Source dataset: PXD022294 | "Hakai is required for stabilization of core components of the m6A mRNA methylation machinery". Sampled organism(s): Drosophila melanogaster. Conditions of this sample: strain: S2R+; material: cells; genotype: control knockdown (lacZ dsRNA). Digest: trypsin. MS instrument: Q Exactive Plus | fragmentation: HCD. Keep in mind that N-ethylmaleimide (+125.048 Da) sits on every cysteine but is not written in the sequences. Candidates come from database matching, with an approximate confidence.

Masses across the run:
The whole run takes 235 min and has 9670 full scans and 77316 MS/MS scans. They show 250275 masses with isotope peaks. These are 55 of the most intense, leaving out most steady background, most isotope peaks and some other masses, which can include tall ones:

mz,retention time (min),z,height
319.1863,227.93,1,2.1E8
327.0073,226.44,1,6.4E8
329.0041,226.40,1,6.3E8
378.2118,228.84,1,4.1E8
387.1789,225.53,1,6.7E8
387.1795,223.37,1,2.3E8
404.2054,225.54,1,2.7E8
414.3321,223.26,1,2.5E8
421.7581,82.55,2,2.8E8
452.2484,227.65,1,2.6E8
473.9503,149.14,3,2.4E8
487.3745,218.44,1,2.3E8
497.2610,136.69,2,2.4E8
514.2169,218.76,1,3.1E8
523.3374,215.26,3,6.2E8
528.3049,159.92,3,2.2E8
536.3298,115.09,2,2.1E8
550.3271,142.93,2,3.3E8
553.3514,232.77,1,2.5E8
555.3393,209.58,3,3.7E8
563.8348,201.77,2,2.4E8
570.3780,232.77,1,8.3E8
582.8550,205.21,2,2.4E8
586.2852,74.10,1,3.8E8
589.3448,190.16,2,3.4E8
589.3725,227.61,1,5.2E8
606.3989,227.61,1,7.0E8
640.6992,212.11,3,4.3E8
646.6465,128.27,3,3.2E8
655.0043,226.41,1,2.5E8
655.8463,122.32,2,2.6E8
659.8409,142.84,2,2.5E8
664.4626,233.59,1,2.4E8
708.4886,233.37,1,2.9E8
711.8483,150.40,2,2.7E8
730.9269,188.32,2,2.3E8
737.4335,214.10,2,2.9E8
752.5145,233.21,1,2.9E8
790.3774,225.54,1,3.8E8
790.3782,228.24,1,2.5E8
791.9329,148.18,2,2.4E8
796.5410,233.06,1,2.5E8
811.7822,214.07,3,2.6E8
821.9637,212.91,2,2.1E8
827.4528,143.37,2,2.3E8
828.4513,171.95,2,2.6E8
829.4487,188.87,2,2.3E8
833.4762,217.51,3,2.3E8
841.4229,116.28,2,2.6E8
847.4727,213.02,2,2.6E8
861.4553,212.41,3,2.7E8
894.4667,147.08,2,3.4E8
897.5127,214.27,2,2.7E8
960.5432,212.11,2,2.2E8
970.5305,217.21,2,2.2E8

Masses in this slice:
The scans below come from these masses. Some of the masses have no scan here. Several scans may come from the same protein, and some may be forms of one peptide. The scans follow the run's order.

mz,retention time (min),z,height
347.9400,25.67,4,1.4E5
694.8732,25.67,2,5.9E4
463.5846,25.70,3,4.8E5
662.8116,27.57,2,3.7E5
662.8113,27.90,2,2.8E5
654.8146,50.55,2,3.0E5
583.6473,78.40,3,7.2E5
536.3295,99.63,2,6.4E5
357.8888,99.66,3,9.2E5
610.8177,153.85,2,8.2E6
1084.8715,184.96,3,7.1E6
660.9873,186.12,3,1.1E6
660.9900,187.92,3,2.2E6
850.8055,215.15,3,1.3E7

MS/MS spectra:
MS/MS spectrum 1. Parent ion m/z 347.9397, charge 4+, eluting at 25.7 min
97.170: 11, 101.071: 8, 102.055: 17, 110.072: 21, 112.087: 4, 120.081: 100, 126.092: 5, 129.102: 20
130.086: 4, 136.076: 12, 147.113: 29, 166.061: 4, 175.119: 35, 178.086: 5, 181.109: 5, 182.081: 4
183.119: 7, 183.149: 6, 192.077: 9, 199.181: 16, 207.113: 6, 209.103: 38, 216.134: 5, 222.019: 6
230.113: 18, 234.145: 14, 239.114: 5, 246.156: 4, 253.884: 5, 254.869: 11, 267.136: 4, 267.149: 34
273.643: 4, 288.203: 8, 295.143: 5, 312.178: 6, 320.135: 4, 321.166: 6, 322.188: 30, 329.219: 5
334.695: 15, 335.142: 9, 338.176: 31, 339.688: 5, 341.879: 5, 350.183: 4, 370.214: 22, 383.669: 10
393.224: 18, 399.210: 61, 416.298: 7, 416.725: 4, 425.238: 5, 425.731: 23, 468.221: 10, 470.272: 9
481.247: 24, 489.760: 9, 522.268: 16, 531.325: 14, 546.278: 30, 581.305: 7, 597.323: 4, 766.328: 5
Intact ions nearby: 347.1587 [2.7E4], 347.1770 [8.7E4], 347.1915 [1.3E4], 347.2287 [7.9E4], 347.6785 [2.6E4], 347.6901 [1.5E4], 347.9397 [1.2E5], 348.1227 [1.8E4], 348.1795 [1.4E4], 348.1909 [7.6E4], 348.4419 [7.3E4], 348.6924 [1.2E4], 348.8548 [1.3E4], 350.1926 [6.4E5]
Interpreted peaks:
y1	175.119
y2	288.203
y3	416.298
y4	531.325
y5^2+	334.695
y6^2+	370.214
b2	209.103
b3	322.188
b4	393.224
b5	522.268
y7-H2O^2+	425.238
y7-NH3^2+	425.731
y8-H2O^2+	489.760
a2	181.109
imm Q	101.071
imm E	102.055
imm H	110.072
imm R-NH3	112.087
Ranked matches: {"AHIAEQAHDKLR": "99%"}
From: EG:BACR25B3.9 protein (Klp3A, Q9XZ29)

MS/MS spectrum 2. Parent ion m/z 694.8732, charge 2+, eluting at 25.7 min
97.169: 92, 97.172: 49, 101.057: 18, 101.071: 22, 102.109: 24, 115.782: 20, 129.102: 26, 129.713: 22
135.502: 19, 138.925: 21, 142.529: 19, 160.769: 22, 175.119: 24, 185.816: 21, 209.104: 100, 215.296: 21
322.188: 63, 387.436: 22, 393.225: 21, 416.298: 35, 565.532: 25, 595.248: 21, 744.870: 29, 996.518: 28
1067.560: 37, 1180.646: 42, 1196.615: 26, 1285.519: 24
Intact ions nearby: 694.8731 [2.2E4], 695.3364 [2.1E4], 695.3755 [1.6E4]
The same neutral mass as scan 1, at another charge and at about the same time. Recurring here: scan 1's b2, b3, b4, y1 and y3.
Interpreted peaks:
y1	175.119
y3	416.298
y8	996.518
y9	1067.560
y10	1180.646
b2	209.104
b3	322.188
b4	393.225
b11-H2O	1196.615
imm Q	101.071
Ranked matches: {"AHIAEQAHDKLR": "90%"}
From: EG:BACR25B3.9 protein (Klp3A, Q9XZ29)

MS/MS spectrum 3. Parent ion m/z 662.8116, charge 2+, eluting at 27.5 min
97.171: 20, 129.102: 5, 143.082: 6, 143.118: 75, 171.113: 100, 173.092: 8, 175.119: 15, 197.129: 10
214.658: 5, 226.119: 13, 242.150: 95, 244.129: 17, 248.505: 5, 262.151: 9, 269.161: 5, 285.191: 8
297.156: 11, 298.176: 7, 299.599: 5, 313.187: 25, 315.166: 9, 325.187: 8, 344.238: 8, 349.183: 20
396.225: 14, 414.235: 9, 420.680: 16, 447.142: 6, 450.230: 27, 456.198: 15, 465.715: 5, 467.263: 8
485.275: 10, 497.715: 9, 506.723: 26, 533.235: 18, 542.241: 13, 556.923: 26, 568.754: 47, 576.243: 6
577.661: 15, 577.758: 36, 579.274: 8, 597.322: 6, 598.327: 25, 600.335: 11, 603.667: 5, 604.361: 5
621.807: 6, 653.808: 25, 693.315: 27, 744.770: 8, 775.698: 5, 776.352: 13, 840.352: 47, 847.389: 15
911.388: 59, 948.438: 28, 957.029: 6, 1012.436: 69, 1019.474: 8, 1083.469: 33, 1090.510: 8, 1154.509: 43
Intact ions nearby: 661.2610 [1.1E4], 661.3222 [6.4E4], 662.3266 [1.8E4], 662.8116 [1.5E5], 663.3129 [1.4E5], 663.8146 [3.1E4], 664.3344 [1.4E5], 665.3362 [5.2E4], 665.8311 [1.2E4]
Interpreted peaks:
y1	175.119
y2	262.151
y3	349.183
y4	450.230
y5	579.274
y6	693.315
y7	840.352
y7^2+	420.680
y8	911.388
y8^2+	456.198
y9	1012.436
y9^2+	506.723
y10	1083.469
y10^2+	542.241
y11	1154.509
y11^2+	577.758
b2	171.113
b3	242.150
b4	313.187
b5	414.235
b6	485.275
y7-CH4SO	776.352
y8-CH4SO	847.389
y9-CH4SO	948.438
y9-H2O^2+	497.715
y10-CH4SO	1019.474
y10-H2O^2+	533.235
y11-CH4SO	1090.510
y11-H2O^2+	568.754
b5-H2O	396.225
b6-H2O	467.263
a2	143.118
a4	285.191
parent-H2O^2+	653.808
int AA	143.082
int AT	173.092
int AAT-H2O	226.119
int AAT	244.129
int AATA	315.166
Ranked matches: {"AVAATAM(+15.99)NETSSR": "99%"}
From: EG:BACR25B3.9 protein (Klp3A, Q9XZ29)

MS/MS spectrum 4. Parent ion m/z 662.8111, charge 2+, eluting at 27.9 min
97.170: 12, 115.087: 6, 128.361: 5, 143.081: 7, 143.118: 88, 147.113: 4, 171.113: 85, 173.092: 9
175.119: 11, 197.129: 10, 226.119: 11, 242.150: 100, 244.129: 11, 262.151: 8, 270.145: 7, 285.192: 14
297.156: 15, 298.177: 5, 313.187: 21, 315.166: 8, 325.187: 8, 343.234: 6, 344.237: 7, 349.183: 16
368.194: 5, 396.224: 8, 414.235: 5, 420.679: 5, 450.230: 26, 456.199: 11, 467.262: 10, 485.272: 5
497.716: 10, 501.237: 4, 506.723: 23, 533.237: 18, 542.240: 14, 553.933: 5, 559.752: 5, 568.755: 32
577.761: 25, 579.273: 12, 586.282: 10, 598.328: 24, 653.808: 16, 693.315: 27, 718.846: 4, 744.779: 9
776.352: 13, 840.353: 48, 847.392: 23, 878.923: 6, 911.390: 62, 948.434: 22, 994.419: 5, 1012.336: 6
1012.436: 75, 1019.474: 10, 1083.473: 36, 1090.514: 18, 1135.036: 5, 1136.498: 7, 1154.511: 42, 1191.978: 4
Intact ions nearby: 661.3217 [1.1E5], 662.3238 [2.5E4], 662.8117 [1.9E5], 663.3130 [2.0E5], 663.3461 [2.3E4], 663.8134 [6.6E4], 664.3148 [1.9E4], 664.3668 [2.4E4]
The same precursor as scan 3 and at about the same time. The peaks in common include scan 3's y8, y8^2+, y9, y9^2+, y10, y10^2+, y11 and y11^2+.
Interpreted peaks:
y1	175.119
y2	262.151
y3	349.183
y4	450.230
y5	579.273
y6	693.315
y7	840.353
y7^2+	420.679
y8	911.390
y8^2+	456.199
y9	1012.436
y9^2+	506.723
y10	1083.473
y10^2+	542.240
y11	1154.511
y11^2+	577.761
b2	171.113
b3	242.150
b4	313.187
b5	414.235
b6	485.272
y7-CH4SO	776.352
y8-CH4SO	847.392
y9-CH4SO	948.434
y9-H2O	994.419
y9-H2O^2+	497.716
y10-CH4SO	1019.474
y10-H2O^2+	533.237
y11-CH4SO	1090.514
y11-H2O	1136.498
y11-H2O^2+	568.755
b5-H2O	396.224
b6-H2O	467.262
a2	143.118
a4	285.192
parent-H2O^2+	653.808
int AA-CO	115.087
int AA	143.081
int AT	173.092
int AAT-H2O	226.119
int AAT	244.129
int AATA	315.166
Ranked matches: {"AVAATAM(+15.99)NETSSR": "99%"}
From: EG:BACR25B3.9 protein (Klp3A, Q9XZ29)

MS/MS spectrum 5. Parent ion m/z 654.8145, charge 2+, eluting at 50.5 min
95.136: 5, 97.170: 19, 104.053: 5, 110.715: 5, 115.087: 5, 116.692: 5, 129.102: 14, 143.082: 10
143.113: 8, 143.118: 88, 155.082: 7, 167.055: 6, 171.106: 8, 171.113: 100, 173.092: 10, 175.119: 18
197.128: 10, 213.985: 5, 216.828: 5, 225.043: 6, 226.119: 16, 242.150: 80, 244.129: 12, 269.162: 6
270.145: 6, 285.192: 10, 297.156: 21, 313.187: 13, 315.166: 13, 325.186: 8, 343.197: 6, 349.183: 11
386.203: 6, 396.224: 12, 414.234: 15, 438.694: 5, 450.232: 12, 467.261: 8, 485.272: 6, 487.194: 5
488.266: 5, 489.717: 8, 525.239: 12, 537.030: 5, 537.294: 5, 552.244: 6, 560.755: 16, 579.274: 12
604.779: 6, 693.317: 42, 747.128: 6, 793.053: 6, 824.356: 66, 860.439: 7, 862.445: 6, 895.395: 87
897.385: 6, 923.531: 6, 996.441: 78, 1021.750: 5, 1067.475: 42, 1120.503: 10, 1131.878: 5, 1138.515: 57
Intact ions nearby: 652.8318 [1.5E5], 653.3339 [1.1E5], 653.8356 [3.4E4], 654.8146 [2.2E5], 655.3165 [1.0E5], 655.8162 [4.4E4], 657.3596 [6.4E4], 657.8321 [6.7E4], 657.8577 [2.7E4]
Compared with scan 4, this peptide measures about 15.99 Da lighter. Shared peaks include that scan's b4, b5, b6, y1, y3, y4, y5 and y6. Shifted by that mass: that scan's y7 to 824.356, y8 to 895.395, y9 to 996.441, y10 to 1067.475, y11 to 1138.515.
Interpreted peaks:
y1	175.119
y3	349.183
y4	450.232
y5	579.274
y6	693.317
y7	824.356
y8	895.395
y9	996.441
y10	1067.475
y11	1138.515
b2	171.113
b3	242.150
b4	313.187
b5	414.234
b6	485.272
y9-H2O^2+	489.717
y10-H2O^2+	525.239
y11-H2O	1120.503
y11-H2O^2+	560.755
b5-H2O	396.224
b6-H2O	467.261
a2	143.118
a4	285.192
int AA-CO	115.087
int AA	143.082
int AT-H2O	155.082
int AT	173.092
int AAT-H2O	226.119
int AAT	244.129
int AATA	315.166
int VAAT	343.197
imm M	104.053
Ranked matches: {"AVAATAMNETSSR": "99%"}
From: EG:BACR25B3.9 protein (Klp3A, Q9XZ29)

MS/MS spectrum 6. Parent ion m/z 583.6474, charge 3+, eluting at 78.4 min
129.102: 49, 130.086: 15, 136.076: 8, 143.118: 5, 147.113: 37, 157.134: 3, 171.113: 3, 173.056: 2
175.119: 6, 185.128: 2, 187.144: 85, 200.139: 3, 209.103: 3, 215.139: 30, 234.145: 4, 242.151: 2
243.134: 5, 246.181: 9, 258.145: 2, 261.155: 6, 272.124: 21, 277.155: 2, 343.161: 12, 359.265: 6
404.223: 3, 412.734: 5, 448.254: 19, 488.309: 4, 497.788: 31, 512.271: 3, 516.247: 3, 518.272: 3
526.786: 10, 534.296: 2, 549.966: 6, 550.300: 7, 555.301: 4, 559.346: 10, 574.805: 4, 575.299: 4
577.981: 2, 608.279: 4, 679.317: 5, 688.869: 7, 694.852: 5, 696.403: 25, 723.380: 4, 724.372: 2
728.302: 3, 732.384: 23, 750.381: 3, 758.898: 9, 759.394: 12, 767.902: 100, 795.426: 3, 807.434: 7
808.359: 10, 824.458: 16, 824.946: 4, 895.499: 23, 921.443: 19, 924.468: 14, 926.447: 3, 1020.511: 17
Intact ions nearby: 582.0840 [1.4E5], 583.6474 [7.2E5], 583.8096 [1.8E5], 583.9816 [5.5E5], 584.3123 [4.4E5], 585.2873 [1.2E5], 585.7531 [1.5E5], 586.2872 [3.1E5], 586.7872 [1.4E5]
Interpreted peaks:
y1	147.113
y2	261.155
y12^2+	688.869
y13^2+	732.384
y14^2+	767.902
y14^3+	512.271
y15^3+	549.966
b2	215.139
y1-H2O	129.102
y1-NH3	130.086
y13-H2O^2+	723.380
y14-H2O^2+	758.898
y14-NH3^2+	759.394
a2	187.144
int LA-CO	157.134
int GD	173.056
int LA	185.128
int KE	258.145
y15^3+ 13C	550.300
Ranked matches: {"TLASGDRFKEGVNINK": "90%"}
From: EG:BACR25B3.9 protein (Klp3A, Q9XZ29)

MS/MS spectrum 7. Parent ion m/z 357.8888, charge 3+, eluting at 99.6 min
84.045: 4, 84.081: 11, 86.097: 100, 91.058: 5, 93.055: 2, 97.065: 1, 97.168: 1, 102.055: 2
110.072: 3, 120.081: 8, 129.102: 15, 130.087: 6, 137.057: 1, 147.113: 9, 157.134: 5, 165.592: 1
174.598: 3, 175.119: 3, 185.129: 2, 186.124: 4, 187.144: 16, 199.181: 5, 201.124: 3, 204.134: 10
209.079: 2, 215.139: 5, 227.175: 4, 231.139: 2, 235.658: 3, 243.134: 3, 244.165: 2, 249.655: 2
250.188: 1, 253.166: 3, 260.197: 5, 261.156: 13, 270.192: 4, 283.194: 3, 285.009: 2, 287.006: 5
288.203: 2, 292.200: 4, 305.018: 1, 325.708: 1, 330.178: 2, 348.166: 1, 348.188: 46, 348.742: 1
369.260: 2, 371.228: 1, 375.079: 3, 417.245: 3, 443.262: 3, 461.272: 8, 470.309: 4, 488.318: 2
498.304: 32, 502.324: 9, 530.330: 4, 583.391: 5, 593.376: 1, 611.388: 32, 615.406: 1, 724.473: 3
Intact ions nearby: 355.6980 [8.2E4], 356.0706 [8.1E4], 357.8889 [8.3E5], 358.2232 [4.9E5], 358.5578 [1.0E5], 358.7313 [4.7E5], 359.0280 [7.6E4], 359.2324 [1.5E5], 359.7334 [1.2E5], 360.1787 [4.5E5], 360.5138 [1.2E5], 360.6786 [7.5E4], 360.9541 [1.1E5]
Interpreted peaks:
y1	147.113
y2	204.134
y3	261.156
y4	348.188
y4^2+	174.598
y5	461.272
y5^2+	231.139
b2	270.192
b3	369.260
b4	498.304
b4^2+	249.655
b5	611.388
b6	724.473
y1-H2O	129.102
y1-NH3	130.087
y2-H2O	186.124
y4-H2O	330.178
y4-H2O^2+	165.592
y5-H2O	443.262
b2-NH3	253.166
b5-H2O	593.376
a4	470.309
a5	583.391
int LL-CO	199.181
int LS	201.124
int EL-CO	215.139
int LL	227.175
int EL	243.134
int LLSG	371.228
imm E-H2O	84.045
imm K-NH3	84.081
imm L/I	86.097
imm E	102.055
Ranked matches: {"LRVELLSGGK": "99%"}
From: EG:BACR25B3.9 protein (Klp3A, Q9XZ29)

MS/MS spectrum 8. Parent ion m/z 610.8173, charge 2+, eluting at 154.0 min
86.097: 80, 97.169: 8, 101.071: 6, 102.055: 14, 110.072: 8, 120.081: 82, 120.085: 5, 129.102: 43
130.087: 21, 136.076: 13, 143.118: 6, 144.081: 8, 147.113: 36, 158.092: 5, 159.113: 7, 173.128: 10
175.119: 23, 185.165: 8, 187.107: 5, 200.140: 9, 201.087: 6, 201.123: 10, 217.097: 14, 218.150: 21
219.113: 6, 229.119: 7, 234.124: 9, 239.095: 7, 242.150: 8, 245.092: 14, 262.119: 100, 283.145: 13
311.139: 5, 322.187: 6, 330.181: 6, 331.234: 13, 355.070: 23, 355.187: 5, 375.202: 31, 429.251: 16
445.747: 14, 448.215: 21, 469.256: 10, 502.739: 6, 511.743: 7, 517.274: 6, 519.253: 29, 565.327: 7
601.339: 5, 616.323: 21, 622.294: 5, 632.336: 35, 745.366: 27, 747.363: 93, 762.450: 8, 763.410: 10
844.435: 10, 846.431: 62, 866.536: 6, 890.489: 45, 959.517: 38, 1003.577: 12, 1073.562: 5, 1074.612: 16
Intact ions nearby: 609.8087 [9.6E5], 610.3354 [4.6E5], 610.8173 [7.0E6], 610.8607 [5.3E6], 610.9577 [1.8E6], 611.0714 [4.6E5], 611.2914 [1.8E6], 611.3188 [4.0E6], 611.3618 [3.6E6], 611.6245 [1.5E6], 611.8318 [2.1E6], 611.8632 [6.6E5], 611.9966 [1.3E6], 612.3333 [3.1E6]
Interpreted peaks:
y1	175.119
y4	448.215
y5	519.253
y6	632.336
y7	747.363
y8	846.431
y9	959.517
y10	1073.562
b2	262.119
b3	375.202
y1-NH3	158.092
b2-NH3	245.092
a2	234.124
int DL-CO	201.123
int DL	229.119
int LAG	242.150
imm L/I	86.097
imm E	102.055
imm F	120.081
Ranked matches: {"FNLVDLAGSER": "99%"}
From: EG:BACR25B3.9 protein (Klp3A, Q9XZ29)

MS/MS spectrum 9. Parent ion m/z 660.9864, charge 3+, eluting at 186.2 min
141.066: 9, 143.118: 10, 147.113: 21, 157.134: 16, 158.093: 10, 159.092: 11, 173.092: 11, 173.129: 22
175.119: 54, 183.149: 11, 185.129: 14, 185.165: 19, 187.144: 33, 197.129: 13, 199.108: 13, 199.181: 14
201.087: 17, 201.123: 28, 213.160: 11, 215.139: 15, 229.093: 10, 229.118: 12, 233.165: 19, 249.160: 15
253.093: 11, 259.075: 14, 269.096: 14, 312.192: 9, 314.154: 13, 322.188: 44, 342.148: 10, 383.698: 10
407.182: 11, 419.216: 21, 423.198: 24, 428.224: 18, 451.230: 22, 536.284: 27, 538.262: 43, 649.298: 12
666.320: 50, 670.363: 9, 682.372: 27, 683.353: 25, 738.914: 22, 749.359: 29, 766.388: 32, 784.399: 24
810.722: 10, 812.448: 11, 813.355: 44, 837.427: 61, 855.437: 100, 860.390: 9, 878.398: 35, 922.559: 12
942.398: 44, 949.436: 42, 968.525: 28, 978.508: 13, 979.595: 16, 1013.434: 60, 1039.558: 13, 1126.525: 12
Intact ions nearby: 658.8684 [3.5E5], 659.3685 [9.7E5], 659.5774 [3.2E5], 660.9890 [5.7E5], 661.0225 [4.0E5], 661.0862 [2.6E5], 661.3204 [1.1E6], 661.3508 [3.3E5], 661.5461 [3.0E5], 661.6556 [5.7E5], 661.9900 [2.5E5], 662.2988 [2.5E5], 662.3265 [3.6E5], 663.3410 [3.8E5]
Interpreted peaks:
y1	175.119
y2	322.188
y3	451.230
y4	538.262
y5	666.320
y6	813.355
y6^2+	407.182
y7	942.398
y8	1013.434
y9	1126.525
b4	423.198
b5	536.284
b6	683.353
b7	784.399
b8	855.437
b8^2+	428.224
b9	968.525
b10	1039.558
y1-NH3	158.093
y5-NH3	649.298
y6-CH4SO	749.359
y7-CH4SO	878.398
y8-CH4SO	949.436
b7-H2O	766.388
b7-H2O^2+	383.698
b8-H2O	837.427
b8-H2O^2+	419.216
a2	143.118
int AI-CO	157.134
int TA	173.092
int AI	185.129
int AE	201.087
int DI-CO	201.123
int DI	229.118
int HD	253.093
Ranked matches: {"AVHDIFTAIAEM(+15.99)QSEFR": "99%"}
From: EG:BACR25B3.9 protein (Klp3A, Q9XZ29)

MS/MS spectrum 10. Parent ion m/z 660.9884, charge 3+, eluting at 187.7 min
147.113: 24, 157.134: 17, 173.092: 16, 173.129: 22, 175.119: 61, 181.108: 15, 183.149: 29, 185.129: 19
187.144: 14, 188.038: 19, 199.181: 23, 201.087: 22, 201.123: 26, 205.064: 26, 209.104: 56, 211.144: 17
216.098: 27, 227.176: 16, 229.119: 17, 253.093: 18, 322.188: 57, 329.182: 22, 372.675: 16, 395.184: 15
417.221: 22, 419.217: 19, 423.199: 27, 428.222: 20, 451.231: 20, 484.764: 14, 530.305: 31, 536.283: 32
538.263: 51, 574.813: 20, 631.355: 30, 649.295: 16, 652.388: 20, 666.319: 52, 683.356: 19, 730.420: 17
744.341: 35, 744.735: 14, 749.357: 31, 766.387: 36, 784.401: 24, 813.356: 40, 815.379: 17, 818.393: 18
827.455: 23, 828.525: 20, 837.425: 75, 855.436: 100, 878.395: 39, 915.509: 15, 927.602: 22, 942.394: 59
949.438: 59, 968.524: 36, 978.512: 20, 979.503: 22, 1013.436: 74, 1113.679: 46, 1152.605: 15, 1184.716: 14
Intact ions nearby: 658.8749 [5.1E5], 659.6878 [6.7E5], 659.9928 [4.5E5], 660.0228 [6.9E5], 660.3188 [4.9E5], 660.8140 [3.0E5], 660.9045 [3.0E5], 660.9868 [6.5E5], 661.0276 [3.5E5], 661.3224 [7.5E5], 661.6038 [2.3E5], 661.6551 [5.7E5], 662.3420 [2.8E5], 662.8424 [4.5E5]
The same precursor as scan 9, but 2 min later. The peaks in common include scan 9's y1, y2, y3, y4, y5, y6, y7 and y8.
Interpreted peaks:
y1	175.119
y2	322.188
y3	451.231
y4	538.263
y5	666.319
y6	813.356
y7	942.394
y8	1013.436
b4	423.199
b5	536.283
b6	683.356
b7	784.401
b8	855.436
b8^2+	428.222
b9	968.524
b9^2+	484.764
y5-NH3	649.295
y6-CH4SO	749.357
y7-CH4SO	878.395
y8-CH4SO	949.438
b7-H2O	766.387
b8-H2O	837.425
b8-H2O^2+	419.217
int AI-CO	157.134
int TA	173.092
int AI	185.129
int AE	201.087
int DI-CO	201.123
int QS	216.098
int DI	229.119
int HD	253.093
Ranked matches: {"AVHDIFTAIAEM(+15.99)QSEFR": "99%"}
From: EG:BACR25B3.9 protein (Klp3A, Q9XZ29)
Probable co-eluting peptide: HAWVLSLLQVR (2+, m/z 661.39): b2 209.104, b3 395.184, y7 828.525, y8 927.602, y9 1113.679, y10 1184.716

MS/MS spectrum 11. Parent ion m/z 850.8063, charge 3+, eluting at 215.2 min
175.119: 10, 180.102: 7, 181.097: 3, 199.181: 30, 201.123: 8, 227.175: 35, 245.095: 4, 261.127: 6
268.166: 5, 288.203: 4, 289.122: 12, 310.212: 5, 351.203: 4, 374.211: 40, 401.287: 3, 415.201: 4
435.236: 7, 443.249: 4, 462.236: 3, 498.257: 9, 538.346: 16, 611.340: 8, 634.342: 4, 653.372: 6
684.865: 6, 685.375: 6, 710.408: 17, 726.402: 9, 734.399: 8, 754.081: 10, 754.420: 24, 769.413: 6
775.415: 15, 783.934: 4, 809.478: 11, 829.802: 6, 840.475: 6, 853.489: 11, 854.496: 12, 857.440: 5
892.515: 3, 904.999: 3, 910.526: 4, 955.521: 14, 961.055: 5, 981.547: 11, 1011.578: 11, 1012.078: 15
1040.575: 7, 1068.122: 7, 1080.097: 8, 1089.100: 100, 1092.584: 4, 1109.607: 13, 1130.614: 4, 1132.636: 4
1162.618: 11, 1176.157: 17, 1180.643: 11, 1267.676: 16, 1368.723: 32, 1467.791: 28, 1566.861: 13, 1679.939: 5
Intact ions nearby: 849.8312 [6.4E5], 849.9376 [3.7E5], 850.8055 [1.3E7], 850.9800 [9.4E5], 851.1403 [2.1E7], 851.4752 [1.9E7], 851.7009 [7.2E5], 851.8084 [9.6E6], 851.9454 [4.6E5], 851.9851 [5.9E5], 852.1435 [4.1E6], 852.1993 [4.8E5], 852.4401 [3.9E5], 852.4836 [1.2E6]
Interpreted peaks:
y1	175.119
y2	288.203
y3	401.287
y4	538.346
y5	653.372
y6	754.420
y7	853.489
y8	981.547
y9	1109.607
y10	1180.643
y11	1267.676
y11^2+	634.342
y12	1368.723
y12^2+	684.865
y13	1467.791
y13^2+	734.399
y14	1566.861
y14^2+	783.934
y15	1679.939
y15^2+	840.475
y16^2+	904.999
y17^2+	955.521
y19^2+	1040.575
y20^2+	1089.100
y20^3+	726.402
y21^2+	1162.618
b2	227.175
b3	374.211
y9-NH3	1092.584
y14-NH3^2+	775.415
y20-H2O^2+	1080.097
y21-CH4SO^2+	1130.614
b3-CH4SO	310.212
a2	199.181
int VT	201.123
int M(+15.99)P	245.095
int IM(+15.99)	261.127
int PGL	268.166
int IM(+15.99)PG	415.201
int TELV	443.249
int PGLTE	498.257
int PGLTEL	611.340
y7 13C	854.496
Ranked matches: {"IIM(+15.99)PGLTELVVTSAQQVTDHLIR": "99%"}
From: EG:BACR25B3.9 protein (Klp3A, Q9XZ29)

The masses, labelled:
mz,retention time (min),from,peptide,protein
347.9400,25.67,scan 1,AHIAEQAHDKLR,Klp3A
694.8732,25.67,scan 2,AHIAEQAHDKLR,Klp3A
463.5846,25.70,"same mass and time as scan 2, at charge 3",AHIAEQAHDKLR,Klp3A
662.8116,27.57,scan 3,AVAATAM(+15.99)NETSSR,Klp3A
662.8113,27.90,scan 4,AVAATAM(+15.99)NETSSR,Klp3A
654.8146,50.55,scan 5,AVAATAMNETSSR,Klp3A
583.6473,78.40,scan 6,TLASGDRFKEGVNINK,Klp3A
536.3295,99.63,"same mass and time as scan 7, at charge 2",LRVELLSGGK,Klp3A
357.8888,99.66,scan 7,LRVELLSGGK,Klp3A
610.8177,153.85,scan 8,FNLVDLAGSER,Klp3A
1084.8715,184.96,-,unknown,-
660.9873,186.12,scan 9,AVHDIFTAIAEM(+15.99)QSEFR,Klp3A
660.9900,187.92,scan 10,AVHDIFTAIAEM(+15.99)QSEFR,Klp3A
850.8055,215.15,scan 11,IIM(+15.99)PGLTELVVTSAQQVTDHLIR,Klp3A

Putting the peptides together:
- Scans 1, 2, 3, 4, 5, 6, 7, 8, 9, 10 and 11: 7 peptides of EG:BACR25B3.9 protein (Klp3A, Q9XZ29). These scans cover residues 116-132, 170-192, 198-210, 235-245, 249-264, 360-369 and 437-448 of its 1212 residues.